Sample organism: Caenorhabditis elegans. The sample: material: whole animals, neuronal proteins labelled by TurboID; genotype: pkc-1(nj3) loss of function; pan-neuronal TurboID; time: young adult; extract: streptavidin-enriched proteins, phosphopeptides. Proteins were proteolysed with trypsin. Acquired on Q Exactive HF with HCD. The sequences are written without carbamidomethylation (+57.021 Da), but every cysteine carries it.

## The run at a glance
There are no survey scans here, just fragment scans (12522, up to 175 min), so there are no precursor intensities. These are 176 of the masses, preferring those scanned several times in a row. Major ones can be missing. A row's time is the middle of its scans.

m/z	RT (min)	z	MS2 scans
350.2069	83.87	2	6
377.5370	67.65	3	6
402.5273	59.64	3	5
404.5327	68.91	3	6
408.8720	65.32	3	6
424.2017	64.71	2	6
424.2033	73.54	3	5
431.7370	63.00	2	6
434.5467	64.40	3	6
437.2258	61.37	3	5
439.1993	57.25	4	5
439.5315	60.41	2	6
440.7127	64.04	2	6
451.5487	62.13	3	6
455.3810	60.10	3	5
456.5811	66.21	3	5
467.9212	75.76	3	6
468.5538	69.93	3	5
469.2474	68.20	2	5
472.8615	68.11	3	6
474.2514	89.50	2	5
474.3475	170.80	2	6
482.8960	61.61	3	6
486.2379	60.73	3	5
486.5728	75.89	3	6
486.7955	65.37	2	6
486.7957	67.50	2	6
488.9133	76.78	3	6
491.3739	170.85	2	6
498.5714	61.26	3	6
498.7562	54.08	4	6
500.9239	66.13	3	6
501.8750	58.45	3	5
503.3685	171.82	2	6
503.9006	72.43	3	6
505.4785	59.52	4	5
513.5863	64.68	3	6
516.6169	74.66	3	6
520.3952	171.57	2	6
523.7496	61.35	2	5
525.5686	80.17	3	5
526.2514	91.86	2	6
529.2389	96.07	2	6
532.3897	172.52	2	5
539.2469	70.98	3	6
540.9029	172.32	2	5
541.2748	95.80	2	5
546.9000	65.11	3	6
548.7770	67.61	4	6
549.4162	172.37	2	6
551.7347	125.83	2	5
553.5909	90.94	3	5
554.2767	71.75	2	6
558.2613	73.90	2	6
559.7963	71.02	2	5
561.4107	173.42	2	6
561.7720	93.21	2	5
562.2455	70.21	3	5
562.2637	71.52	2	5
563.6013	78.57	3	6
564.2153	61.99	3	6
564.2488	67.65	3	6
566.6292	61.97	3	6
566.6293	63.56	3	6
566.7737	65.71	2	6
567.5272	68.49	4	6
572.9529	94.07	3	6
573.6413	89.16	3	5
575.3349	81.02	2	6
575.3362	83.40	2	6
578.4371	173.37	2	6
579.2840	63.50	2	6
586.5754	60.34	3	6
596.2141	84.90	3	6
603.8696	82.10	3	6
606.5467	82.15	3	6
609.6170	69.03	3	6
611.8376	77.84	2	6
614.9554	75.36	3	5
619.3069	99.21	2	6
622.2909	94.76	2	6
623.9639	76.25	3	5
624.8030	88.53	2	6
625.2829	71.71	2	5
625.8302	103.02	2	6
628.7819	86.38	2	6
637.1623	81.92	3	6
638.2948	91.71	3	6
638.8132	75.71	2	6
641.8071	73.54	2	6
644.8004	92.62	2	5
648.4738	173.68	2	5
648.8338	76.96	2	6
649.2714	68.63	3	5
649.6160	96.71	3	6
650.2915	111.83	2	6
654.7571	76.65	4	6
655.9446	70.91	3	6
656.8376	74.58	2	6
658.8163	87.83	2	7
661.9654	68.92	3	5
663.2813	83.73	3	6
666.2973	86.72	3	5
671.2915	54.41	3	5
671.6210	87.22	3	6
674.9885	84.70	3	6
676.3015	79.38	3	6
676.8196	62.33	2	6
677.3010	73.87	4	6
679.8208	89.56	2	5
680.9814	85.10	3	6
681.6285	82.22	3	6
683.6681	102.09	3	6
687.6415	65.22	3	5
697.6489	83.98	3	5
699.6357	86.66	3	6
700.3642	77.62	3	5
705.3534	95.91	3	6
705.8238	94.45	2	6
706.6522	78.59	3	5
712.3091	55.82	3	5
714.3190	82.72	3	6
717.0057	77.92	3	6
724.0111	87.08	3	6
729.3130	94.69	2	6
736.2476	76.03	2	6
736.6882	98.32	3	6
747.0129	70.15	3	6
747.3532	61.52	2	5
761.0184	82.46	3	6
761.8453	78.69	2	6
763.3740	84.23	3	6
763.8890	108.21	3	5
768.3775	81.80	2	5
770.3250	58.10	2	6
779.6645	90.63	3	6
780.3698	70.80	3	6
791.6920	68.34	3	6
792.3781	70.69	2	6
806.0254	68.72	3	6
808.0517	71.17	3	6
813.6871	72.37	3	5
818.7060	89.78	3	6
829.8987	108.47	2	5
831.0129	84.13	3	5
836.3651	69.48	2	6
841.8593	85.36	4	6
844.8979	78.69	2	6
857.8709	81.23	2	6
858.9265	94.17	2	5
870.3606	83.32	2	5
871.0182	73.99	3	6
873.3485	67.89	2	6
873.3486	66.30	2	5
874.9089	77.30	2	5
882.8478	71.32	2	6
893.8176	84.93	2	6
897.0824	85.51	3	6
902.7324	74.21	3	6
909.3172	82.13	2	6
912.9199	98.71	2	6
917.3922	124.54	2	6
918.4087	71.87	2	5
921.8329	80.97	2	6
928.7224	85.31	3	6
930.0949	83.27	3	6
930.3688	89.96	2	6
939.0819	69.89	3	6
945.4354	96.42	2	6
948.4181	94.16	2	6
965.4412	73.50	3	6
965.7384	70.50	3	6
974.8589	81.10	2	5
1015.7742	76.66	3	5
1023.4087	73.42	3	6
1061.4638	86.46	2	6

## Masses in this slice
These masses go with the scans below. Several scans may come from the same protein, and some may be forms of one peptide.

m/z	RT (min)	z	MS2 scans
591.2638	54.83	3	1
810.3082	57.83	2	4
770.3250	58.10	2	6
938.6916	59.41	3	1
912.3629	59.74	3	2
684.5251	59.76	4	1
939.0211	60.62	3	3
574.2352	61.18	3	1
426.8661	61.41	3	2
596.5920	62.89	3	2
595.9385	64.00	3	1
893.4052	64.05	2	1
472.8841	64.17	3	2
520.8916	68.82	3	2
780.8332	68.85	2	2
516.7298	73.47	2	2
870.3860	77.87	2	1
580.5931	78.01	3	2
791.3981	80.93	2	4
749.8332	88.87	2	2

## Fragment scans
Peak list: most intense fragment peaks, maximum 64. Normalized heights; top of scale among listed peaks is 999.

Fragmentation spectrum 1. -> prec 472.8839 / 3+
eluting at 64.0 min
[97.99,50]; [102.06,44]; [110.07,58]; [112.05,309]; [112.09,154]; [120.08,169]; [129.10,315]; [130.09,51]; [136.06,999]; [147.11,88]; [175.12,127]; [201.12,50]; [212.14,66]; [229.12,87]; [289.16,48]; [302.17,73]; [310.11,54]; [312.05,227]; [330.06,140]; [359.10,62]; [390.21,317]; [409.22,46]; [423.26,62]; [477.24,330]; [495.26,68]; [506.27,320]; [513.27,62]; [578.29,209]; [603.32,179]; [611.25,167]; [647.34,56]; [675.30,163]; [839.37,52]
Suggested sequence: KT(ph)SVDLDTSTNR
P(correct): 0.60
Next best: KTS(ph)VDLDTSTNR (prob. 0.40)
The fragments leave the site open.
Peaks accounted for (first sequence): 477.24 [y4] | 390.21 [y3] | 578.29 [y5] | 611.25 [b5] | 675.30 [y6-H2O] | 112.09 [immonium R-NH3] | 175.12 [y1] | 212.14 [b2-H3PO4] | 513.27 [b5-H3PO4] | 310.11 [b2] | 839.37 [b7] | 289.16 [y2]

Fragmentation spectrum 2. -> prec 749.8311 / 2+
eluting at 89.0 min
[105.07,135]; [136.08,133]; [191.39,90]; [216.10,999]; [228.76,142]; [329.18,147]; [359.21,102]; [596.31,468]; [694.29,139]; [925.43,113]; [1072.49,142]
Suggested sequence: SQIFDDVPAS(ph)PSR
P(correct): 0.90
Next best: none
Peaks accounted for: 216.10 [b2] | 596.31 [y6-H3PO4] | 329.18 [b3] | 1072.49 [y10-H3PO4] | 694.29 [y6] | 925.43 [y9-H3PO4] | 359.21 [y3]

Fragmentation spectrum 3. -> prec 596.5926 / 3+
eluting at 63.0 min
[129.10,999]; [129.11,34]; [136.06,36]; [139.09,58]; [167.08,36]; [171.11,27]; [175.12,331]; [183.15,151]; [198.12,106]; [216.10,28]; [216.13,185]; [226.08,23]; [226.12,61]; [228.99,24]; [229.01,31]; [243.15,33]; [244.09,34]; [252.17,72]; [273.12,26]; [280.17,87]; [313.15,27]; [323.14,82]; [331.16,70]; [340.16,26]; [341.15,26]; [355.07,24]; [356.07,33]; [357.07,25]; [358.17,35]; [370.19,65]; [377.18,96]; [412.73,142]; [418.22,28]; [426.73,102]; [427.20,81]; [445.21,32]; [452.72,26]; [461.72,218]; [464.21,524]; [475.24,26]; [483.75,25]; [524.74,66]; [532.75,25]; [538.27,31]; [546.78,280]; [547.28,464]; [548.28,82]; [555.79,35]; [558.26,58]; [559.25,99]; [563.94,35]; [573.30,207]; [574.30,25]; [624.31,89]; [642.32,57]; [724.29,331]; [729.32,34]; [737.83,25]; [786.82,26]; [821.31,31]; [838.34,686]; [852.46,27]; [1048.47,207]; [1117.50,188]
Suggested sequence: SKDNKS(ph)PINEMSSDR
P(correct): 0.99
Next best: none
Peaks accounted for: 838.34 [y7] | 464.21 [y4] | 175.12 [y1] | 724.29 [y6] | 573.30 [b5] | 1048.47 [y9] | 1117.50 [y10-H3PO4] | 216.13 [b2] | 198.12 [b2-H2O] | 426.73 [b8-H3PO4++] | 559.25 [y10-H3PO4++] | 377.18 [y3] | 548.28 [b10-H3PO4++] | 427.20 [b4-H2O] | 331.16 [b3] | 524.74 [y9++] | 370.19 [b7-H3PO4++] | 642.32 [b6-H3PO4] | 358.17 [int. KDN] | 563.94 [parent-H3PO4+++] | 244.09 [int. NE] | 129.11 [immonium R] | 243.15 [int. NK] | 445.21 [b4] | 821.31 [y7-NH3] | 216.10 [int. NE-CO] | 852.46 [b8-H3PO4] | 313.15 [b3-H2O] | 273.12 [y2-NH3] | 786.82 [y13++] | 737.83 [y13-H3PO4++] | 483.75 [b9-H3PO4++] | 226.08 [int. NE-H2O]

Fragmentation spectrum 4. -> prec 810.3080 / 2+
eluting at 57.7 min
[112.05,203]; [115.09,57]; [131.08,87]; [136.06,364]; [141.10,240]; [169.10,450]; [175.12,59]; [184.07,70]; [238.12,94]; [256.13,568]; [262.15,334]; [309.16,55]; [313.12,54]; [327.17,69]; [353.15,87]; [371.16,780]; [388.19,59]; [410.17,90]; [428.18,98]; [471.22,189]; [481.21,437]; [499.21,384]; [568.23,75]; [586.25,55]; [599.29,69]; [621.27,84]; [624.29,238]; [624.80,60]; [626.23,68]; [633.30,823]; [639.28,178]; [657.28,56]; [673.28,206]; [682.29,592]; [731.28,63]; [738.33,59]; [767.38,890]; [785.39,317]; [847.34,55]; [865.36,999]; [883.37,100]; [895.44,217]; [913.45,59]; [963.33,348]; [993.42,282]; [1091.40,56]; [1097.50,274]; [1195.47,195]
Suggested sequence: SAPASDGAPAAS(ph)AGS(ph)SR
P(correct): 0.90
Next best: SAPASDGAPAAS(ph)AGSS(ph)R (prob. 0.05)
The fragments leave the site open.
Peaks accounted for (first sequence): 865.36 [y9-H3PO4] | 371.16 [int. PASD] | 682.29 [y15-H3PO4++] | 256.13 [b3] | 499.21 [int. PASDGA] | 963.33 [y9] | 262.15 [y2] | 993.42 [y11-H3PO4] | 1195.47 [y13-H3PO4] | 639.28 [b8-H2O] | 428.18 [int. PASDG] | 238.12 [b3-H2O] | 131.08 [a2] | 568.23 [b7-H2O] | 327.17 [b4] | 626.23 [y6-H3PO4] | 731.28 [y15++] | 175.12 [y1] | 388.19 [y4-H3PO4] | 1091.40 [y11] | 657.28 [b8] | 309.16 [b4-H2O] | 586.25 [b7]

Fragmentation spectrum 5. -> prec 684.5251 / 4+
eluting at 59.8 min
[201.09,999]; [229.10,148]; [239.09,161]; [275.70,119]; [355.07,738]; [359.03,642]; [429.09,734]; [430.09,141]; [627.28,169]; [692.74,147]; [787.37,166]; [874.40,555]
Suggested sequence: AELNGHVS(ph)PSNSDDNNESSSNSQHK at M+1
P(correct): 0.35
Next best: AELN(deam)GHVS(ph)PSNSDDNNESSSNSQHK (prob. 0.10)
The 1 Da shift has two readings: isotope or deamidation.
Peaks accounted for (first sequence): 201.09 [b2] | 874.40 [y8] | 787.37 [y7]

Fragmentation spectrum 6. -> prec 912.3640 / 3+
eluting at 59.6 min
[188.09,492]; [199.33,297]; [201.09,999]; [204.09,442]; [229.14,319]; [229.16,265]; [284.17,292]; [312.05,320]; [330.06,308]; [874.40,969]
Suggested sequence: AELNGHVS(ph)PSNSDDNNESSSNSQHK at M+1
P(correct): 0.25
Next best: AELN(deam)GHVS(ph)PSNSDDNNESSSNSQHK (prob. 0.10); AELNGHVSPS(ph)NSDDNNESSSNSQHK at M+1 (prob. 0.10); AELNGHVSPSNS(ph)DDNNESSSNSQHK at M+1 (prob. 0.10)
Peaks accounted for (first sequence): 201.09 [b2] | 874.40 [y8] | 284.17 [y2]

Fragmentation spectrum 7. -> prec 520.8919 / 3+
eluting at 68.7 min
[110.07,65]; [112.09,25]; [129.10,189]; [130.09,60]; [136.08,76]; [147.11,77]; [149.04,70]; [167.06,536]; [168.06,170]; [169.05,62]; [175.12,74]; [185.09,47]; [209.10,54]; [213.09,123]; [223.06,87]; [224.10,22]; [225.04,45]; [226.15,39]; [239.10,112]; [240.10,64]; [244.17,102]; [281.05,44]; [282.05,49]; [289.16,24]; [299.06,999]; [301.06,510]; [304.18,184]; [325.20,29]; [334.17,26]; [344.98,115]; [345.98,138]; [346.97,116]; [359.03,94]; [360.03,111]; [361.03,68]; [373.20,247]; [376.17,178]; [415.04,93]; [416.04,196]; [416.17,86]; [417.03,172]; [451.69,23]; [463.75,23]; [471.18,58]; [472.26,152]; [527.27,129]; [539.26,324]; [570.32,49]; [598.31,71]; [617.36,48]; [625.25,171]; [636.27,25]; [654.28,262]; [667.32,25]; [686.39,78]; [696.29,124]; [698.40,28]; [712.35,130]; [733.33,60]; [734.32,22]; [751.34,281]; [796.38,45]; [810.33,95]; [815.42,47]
Suggested sequence: RFS(ph)PGANPDYSNR
P(correct): 0.99
Next best: none
Peaks accounted for: 539.26 [y4] | 751.34 [y6] | 654.28 [y5] | 373.20 [b3-H3PO4] | 304.18 [b2] | 376.17 [y6++] | 625.25 [b5] | 712.35 [b7-H3PO4] | 527.27 [b5-H3PO4] | 696.29 [b6] | 810.33 [b7] | 136.08 [immonium Y] | 175.12 [y1] | 598.31 [b6-H3PO4] | 733.33 [y6-H2O] | 471.18 [b3] | 112.09 [immonium R-NH3] | 636.27 [y5-H2O] | 289.16 [y2]

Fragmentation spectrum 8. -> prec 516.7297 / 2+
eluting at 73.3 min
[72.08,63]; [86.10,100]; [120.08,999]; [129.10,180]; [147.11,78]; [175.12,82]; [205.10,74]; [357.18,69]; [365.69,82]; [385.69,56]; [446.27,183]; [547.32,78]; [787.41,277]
Suggested sequence: FGS(ph)NTSLAR
P(correct): 0.90
Next best: none
Peaks accounted for: 120.08 [immonium F] | 787.41 [y8-H3PO4] | 446.27 [y4] | 86.10 [immonium L/I] | 175.12 [y1] | 365.69 [y7-H3PO4++] | 547.32 [y5] | 205.10 [b2]

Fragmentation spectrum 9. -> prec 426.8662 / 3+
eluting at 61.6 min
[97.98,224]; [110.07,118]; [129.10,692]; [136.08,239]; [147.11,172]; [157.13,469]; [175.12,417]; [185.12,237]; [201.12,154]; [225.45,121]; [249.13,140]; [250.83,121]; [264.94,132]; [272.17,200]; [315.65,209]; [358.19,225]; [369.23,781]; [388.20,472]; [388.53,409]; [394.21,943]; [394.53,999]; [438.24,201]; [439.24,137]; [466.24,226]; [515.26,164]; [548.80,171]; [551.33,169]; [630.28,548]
Suggested sequence: RKDDDLS(ph)PPR
P(correct): 0.99
Next best: none
Peaks accounted for: 394.21 [parent-H3PO4+++] | 369.23 [y3] | 630.28 [b5] | 175.12 [y1] | 185.12 [y3++] | 315.65 [b5++] | 438.24 [y4-H3PO4] | 272.17 [y2] | 551.33 [y5-H3PO4] | 515.26 [b4] | 249.13 [b4-H2O++]

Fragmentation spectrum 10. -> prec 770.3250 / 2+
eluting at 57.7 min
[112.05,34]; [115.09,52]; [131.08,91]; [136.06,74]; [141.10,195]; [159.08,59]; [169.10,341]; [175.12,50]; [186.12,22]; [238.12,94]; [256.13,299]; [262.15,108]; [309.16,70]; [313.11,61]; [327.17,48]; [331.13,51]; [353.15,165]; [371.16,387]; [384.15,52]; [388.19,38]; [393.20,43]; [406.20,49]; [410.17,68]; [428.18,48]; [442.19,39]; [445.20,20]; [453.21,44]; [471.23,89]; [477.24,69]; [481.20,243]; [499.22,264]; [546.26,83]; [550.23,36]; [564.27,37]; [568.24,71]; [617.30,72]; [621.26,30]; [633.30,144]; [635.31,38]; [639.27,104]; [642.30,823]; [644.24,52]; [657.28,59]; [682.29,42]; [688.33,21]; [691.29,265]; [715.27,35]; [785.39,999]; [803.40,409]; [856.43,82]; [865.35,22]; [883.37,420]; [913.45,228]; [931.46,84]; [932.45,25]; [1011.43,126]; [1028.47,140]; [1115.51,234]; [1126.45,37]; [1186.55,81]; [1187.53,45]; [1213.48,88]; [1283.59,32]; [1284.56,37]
Against scan 4, this peptide measures about 79.97 Da lighter. Shared peaks include that scan's b3, b4, b8, y1 and y2. Shifted by that mass, divided by the ion's charge: scan 4's y9 to 883.37, y11 to 1011.43, y15++ to 691.29.
Suggested sequence: SAPASDGAPAAS(ph)AGSSR
P(correct): 0.98
Next best: none
Peaks accounted for: 785.39 [y9-H3PO4] | 642.30 [y15-H3PO4++] | 883.37 [y9] | 371.16 [int. PASD] | 169.10 [int. AP] | 256.13 [b3] | 691.29 [y15++] | 499.22 [int. PASDGA] | 1115.51 [y13-H3PO4] | 913.45 [y11-H3PO4] | 141.10 [int. AP-CO] | 1028.47 [y12-H3PO4] | 1011.43 [y11] | 262.15 [y2] | 639.27 [b8-H2O] | 238.12 [b3-H2O] | 131.08 [a2] | 1213.48 [y13] | 546.26 [y6-H3PO4] | 856.43 [y10-H3PO4] | 1186.55 [y14-H3PO4] | 617.30 [y7-H3PO4] | 568.24 [b7-H2O] | 309.16 [b4-H2O] | 477.24 [y5] | 159.08 [b2] | 657.28 [b8] | 644.24 [y6] | 331.13 [int. ASDG] | 175.12 [y1] | 406.20 [y4] | 428.18 [int. PASDG] | 327.17 [b4] | 393.20 [y9-H3PO4++] | 682.29 [y15-H2O++] | 442.19 [y9++] | 388.19 [y4-H2O] | 1126.45 [y12] | 715.27 [y7] | 1283.59 [y15-H3PO4] | 865.35 [y9-H2O] | 688.33 [y8-H3PO4]

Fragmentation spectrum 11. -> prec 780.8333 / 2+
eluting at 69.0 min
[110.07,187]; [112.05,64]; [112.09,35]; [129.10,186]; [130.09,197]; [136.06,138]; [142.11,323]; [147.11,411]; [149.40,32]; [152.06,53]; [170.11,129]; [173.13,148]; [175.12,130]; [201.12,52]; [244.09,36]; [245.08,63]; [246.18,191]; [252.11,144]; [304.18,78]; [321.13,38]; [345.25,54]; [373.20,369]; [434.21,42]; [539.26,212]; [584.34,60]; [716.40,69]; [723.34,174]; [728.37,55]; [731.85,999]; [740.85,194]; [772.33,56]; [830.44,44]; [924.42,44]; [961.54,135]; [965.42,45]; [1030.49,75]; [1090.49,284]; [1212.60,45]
Same neutral mass as scan 7, at another charge and at about the same time. Recurring here: that scan's b2, y1 and y4.
Suggested sequence: RFS(ph)PGANPDYSNR
P(correct): 0.90
Next best: none
Peaks accounted for: 731.85 [parent-H3PO4++] | 373.20 [b3-H3PO4] | 1090.49 [y10] | 539.26 [y4] | 175.12 [y1] | 304.18 [b2] | 772.33 [parent-NH3++] | 924.42 [b9-H3PO4] | 112.09 [immonium R-NH3]

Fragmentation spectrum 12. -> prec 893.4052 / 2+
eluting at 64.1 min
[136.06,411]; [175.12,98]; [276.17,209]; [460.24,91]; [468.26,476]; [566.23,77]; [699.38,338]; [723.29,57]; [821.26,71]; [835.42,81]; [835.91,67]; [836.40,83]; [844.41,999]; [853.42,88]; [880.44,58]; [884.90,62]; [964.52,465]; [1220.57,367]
Suggested sequence: LRES(ph)PNETVTSSETR
P(correct): 0.90
Next best: none
Peaks accounted for: 844.41 [parent-H3PO4++] | 468.26 [b4-H3PO4] | 1220.57 [y11] | 276.17 [y2] | 175.12 [y1] | 566.23 [b4] | 884.90 [parent-NH3++] | 880.44 [y8]

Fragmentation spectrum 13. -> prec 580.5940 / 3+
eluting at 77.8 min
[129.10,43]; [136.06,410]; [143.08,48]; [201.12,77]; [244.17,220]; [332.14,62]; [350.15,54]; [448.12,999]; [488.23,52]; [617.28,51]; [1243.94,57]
Suggested sequence: KIS(ph)VEEEEVEDEPK
P(correct): 0.60
Next best: none
Peaks accounted for: 244.17 [y2] | 488.23 [y4] | 617.28 [y5] | 129.10 [y1-H2O]

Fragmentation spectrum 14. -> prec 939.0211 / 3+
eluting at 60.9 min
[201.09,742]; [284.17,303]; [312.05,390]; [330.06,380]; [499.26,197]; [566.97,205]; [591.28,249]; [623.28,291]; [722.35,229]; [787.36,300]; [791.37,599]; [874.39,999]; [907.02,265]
Suggested sequence: AELN(deam)GHVS(ph)PS(ph)NSDDNNESSSNSQHK
P(correct): 0.90
Next best: none
Peaks accounted for: 874.39 [y8] | 201.09 [b2] | 791.37 [b8-H3PO4] | 284.17 [y2] | 787.36 [y7] | 623.28 [b6] | 722.35 [b7] | 499.26 [y4]

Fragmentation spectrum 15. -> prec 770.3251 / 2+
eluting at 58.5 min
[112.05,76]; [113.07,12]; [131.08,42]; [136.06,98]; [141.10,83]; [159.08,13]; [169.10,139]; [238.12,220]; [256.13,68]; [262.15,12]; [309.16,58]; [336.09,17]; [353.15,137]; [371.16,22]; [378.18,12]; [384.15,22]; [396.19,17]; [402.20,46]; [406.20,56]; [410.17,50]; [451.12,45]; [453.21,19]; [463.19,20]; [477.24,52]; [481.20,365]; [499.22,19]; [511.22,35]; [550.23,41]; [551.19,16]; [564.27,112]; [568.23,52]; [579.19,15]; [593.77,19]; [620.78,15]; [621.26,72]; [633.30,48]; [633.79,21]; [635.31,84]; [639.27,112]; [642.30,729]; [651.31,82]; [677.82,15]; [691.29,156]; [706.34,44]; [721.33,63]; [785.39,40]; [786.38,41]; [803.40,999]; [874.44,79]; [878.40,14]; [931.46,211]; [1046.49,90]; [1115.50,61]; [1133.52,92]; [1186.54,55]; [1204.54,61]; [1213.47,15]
Same precursor as scan 10. A modification may sit on another residue here, which would move the fragments between the two sites. The peaks in common include scan 10's b2, b3, y2, y4, y5, y13 and y15++.
Suggested sequence: SAPAS(ph)DGAPAASAGSSR
P(correct): 0.99
Next best: none
Peaks accounted for: 803.40 [y9] | 642.30 [y15-H3PO4++] | 238.12 [b3-H2O] | 931.46 [y11] | 691.29 [y15++] | 169.10 [int. AP] | 639.27 [b8-H3PO4] | 564.27 [y6] | 1046.49 [y12] | 635.31 [y7] | 141.10 [int. AP-CO] | 874.44 [y10] | 256.13 [b3] | 721.33 [parent-H3PO4++] | 1115.50 [y13-H3PO4] | 309.16 [b4-H2O] | 406.20 [y4] | 1186.54 [y14-H3PO4] | 477.24 [y5] | 568.23 [b7-H3PO4] | 402.20 [y9++] | 451.12 [int. PAS(ph)D] | 706.34 [y8] | 131.08 [a2] | 786.38 [y9-NH3] | 785.39 [y9-H2O] | 511.22 [b6-H3PO4] | 593.77 [y14-H3PO4++] | 396.19 [b5-H3PO4] | 336.09 [int. PAS(ph)] | 677.82 [y16-H3PO4++] | 1213.47 [y13] | 878.40 [b11-H3PO4] | 159.08 [b2] | 262.15 [y2]

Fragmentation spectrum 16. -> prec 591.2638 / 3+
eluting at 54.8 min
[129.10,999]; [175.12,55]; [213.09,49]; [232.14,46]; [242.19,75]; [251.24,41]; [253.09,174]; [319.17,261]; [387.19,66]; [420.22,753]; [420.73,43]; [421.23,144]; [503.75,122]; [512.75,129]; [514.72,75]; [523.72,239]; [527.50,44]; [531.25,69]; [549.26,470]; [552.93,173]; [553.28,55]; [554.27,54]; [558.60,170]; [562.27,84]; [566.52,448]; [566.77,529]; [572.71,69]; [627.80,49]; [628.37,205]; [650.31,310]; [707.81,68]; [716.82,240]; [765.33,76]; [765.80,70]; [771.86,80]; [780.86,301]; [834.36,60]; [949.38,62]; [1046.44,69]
Suggested sequence: IKKEEPDS(ph)DTETSGR
P(correct): 0.99
Next best: none
Peaks accounted for: 420.22 [y4] | 549.26 [y5] | 650.31 [y6] | 780.86 [y14-H3PO4++] | 319.17 [y3] | 716.82 [y13-H3PO4++] | 523.72 [y10-H3PO4++] | 628.37 [b5] | 558.60 [parent-H3PO4+++] | 512.75 [b9-H3PO4++] | 765.33 [y7] | 242.19 [b2] | 765.80 [y13++] | 531.25 [y5-H2O] | 572.71 [y10++] | 1046.44 [y10-H3PO4] | 387.19 [int. KEE] | 949.38 [y9-H3PO4] | 834.36 [y8-H3PO4] | 175.12 [y1] | 627.80 [b11-H3PO4++] | 213.09 [int. PD] | 232.14 [y2] | 420.73 [b7++]

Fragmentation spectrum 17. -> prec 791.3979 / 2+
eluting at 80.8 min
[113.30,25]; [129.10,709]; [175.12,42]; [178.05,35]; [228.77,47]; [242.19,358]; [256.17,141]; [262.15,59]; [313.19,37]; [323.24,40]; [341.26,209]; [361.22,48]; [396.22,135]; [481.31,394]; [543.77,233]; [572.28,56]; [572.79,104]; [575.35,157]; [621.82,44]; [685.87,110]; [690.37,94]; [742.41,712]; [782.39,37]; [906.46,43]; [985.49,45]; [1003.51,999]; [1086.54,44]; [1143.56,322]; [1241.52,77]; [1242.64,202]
Suggested sequence: LKVGT(ph)PTDDTIVSR
P(correct): 0.99
Next best: none
Peaks accounted for: 1003.51 [y9] | 742.41 [parent-H3PO4++] | 481.31 [b5-H3PO4] | 242.19 [b2] | 1143.56 [y11-H3PO4] | 543.77 [y10-H3PO4++] | 341.26 [b3] | 1242.64 [y12-H3PO4] | 575.35 [y5] | 685.87 [y13-H3PO4++] | 690.37 [y6] | 262.15 [y2] | 572.28 [y11-H3PO4++] | 361.22 [y3] | 985.49 [y9-H2O] | 1086.54 [y10-H3PO4] | 621.82 [y12-H3PO4++] | 906.46 [y8] | 175.12 [y1] | 323.24 [b3-H2O] | 782.39 [parent-H2O++]

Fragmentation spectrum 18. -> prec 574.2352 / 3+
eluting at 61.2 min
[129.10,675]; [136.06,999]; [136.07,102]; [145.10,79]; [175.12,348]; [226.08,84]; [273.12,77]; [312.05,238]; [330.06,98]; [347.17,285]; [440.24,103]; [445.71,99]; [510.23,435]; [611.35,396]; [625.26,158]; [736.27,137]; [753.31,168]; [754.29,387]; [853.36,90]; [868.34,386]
Suggested sequence: SRS(ph)QTNVDQDYGDR
P(correct): 0.55
Next best: S(ph)RSQTNVDQDYGDR (prob. 0.30); SRSQT(ph)NVDQDYGDR (prob. 0.10)
The fragments leave the site open.
Peaks accounted for (first sequence): 510.23 [y4] | 754.29 [b6] | 868.34 [y7] | 175.12 [y1] | 347.17 [y3] | 753.31 [y6] | 625.26 [y5] | 736.27 [b6-H2O] | 136.07 [immonium Y] | 853.36 [b7] | 273.12 [y2-NH3]

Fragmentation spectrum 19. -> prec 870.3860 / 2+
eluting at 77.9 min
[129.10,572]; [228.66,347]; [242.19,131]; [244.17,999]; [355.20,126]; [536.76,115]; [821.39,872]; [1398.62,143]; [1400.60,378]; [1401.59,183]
Suggested sequence: KIS(ph)VEEEEVEDEPK
P(correct): 0.60
Next best: none
Peaks accounted for: 244.17 [y2] | 821.39 [parent-H3PO4++] | 129.10 [y1-H2O] | 1400.60 [y12-H3PO4] | 1398.62 [b12-H3PO4] | 242.19 [b2] | 355.20 [y3-H2O]

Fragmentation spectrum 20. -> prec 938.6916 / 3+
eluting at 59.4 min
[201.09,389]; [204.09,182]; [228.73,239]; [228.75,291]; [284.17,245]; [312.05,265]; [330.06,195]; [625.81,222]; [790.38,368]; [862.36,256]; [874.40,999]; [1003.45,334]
Suggested sequence: AELNGHVS(ph)PSNS(ph)DDNNESSSNSQHK
P(correct): 0.30
Next best: AELNGHVS(ph)PS(ph)NSDDNNESSSNSQHK (prob. 0.25)
The fragments leave the site open.
Peaks accounted for (first sequence): 874.40 [y8] | 201.09 [b2] | 790.38 [b8-H3PO4] | 1003.45 [y9] | 284.17 [y2]

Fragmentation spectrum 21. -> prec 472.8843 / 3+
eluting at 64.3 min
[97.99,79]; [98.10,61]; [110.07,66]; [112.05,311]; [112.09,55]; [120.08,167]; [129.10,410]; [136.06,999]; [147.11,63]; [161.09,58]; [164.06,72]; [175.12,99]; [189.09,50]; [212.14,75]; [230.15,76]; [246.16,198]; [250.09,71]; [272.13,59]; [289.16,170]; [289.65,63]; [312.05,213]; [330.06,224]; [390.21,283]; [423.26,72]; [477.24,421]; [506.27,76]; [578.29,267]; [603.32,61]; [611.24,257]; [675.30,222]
Suggested sequence: KTS(ph)VDLDTSTNR
P(correct): 0.95
Next best: KT(ph)SVDLDTSTNR (prob. 0.05)
The fragments leave the site open.
Peaks accounted for (first sequence): 477.24 [y4] | 390.21 [y3] | 578.29 [y5] | 611.24 [b5] | 675.30 [y6-H2O] | 289.16 [y2] | 175.12 [y1] | 230.15 [b2] | 212.14 [b2-H2O] | 289.65 [y5++] | 272.13 [y2-NH3] | 112.09 [immonium R-NH3]

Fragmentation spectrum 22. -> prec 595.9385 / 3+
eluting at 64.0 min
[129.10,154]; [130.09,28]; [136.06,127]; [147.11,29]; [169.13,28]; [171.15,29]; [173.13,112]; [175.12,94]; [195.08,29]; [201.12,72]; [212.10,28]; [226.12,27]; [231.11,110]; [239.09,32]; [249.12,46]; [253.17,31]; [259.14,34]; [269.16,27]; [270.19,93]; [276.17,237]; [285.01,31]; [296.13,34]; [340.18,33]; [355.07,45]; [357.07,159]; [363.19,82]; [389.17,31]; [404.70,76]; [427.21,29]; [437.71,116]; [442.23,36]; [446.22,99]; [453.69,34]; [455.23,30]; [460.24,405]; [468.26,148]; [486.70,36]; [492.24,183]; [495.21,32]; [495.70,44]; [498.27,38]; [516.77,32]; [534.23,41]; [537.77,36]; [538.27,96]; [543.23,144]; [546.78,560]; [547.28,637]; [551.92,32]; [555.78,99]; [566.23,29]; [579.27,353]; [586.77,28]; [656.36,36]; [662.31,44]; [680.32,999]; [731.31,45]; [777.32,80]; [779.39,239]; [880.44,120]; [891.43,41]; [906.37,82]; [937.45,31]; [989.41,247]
Same neutral mass as scan 12, at another charge and at about the same time. Shared peaks include that scan's b4, y1, y2 and y8.
Suggested sequence: LRES(ph)PNETVTSSETR
P(correct): 0.99
Next best: none
Peaks accounted for: 680.32 [y6] | 579.27 [y5] | 989.41 [b8-H2O] | 779.39 [y7] | 276.17 [y2] | 492.24 [y4] | 468.26 [b4-H3PO4] | 880.44 [y8] | 173.13 [int. TV-CO] | 175.12 [y1] | 270.19 [b2] | 906.37 [b7] | 777.32 [b6] | 404.70 [b7-H3PO4++] | 201.12 [int. TV] | 662.31 [y6-H2O] | 495.70 [b8-NH3++] | 259.14 [y2-NH3] | 453.69 [b7++] | 340.18 [b6-H3PO4++] | 495.21 [b8-H2O++] | 253.17 [b2-NH3] | 389.17 [b6++] | 455.23 [b8-H3PO4++] | 566.23 [b4] | 212.10 [int. PN]

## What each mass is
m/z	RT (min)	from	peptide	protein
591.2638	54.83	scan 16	IKKEEPDS(ph)DTETSGR	bud-13
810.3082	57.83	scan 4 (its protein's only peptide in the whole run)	SAPASDGAPAAS(ph)AGS(ph)SR (site uncertain)	car-1 (rests on one peptide)
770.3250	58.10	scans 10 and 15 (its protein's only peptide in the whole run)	SAPAS(ph)DGAPAASAGSSR	car-1 (rests on one peptide)
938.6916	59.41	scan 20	AELNGHVS(ph)PSNS(ph)DDNNESSSNSQHK (only a guess)	larp-1, if the peptide is right
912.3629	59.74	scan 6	AELNGHVS(ph)PSNSDDNNESSSNSQHK at M+1 (only a guess)	larp-1, if the peptide is right
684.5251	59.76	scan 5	AELNGHVS(ph)PSNSDDNNESSSNSQHK at M+1 (only a guess)	larp-1, if the peptide is right
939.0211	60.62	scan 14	AELN(deam)GHVS(ph)PS(ph)NSDDNNESSSNSQHK	larp-1
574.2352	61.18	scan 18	SRS(ph)QTNVDQDYGDR (site uncertain)	RNA-binding protein 6 (Q20711)
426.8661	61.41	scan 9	RKDDDLS(ph)PPR	bud-13
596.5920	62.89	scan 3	SKDNKS(ph)PINEMSSDR	larp-1
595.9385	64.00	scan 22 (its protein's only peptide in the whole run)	LRES(ph)PNETVTSSETR	npp-21 (rests on one peptide)
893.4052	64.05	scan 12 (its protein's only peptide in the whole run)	LRES(ph)PNETVTSSETR	npp-21 (rests on one peptide)
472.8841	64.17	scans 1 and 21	KTS(ph)VDLDTSTNR (site uncertain)	nmy-2
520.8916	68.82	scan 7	RFS(ph)PGANPDYSNR	RNA-binding protein 6 (Q20711)
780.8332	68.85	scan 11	RFS(ph)PGANPDYSNR	RNA-binding protein 6 (Q20711)
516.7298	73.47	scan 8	FGS(ph)NTSLAR	nmy-2
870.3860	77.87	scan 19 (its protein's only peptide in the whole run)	KIS(ph)VEEEEVEDEPK (uncertain)	GATOR2 complex protein MIO zinc-ribbon like domain-containing protein (O61201), if the peptide is right (rests on one peptide)
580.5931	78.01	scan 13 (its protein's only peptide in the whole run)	KIS(ph)VEEEEVEDEPK (uncertain)	GATOR2 complex protein MIO zinc-ribbon like domain-containing protein (O61201), if the peptide is right (rests on one peptide)
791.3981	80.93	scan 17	LKVGT(ph)PTDDTIVSR	Tumor protein p53-inducible protein 11 (Q9N4P4)
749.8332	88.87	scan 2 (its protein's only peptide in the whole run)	SQIFDDVPAS(ph)PSR	T19C3.3 (rests on one peptide)

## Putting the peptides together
- Scans 1, 8 and 21: 2 peptides of Non-muscle myosin heavy chain II (nmy-2, Q22869). These scans cover residues 209-220 and 1953-1961 of its 2003 residues.
- Scans 3 and 14: 2 peptides of La-related protein 1 (larp-1, D5MCN2). These scans cover residues 228-252 and 318-332 of its 1150 residues. Scans 5, 6 and 20 may belong here too.
- Scans 7, 11 and 18: 2 peptides of RNA-binding protein 6 (CELE_F53B3.6, Q20711). These scans cover residues 6-18 and 52-65 of its 321 residues.
- Scans 9 and 16: 2 peptides of BUD13 homolog (bud-13, P30640). These scans cover residues 219-228 and 239-253 of its 458 residues.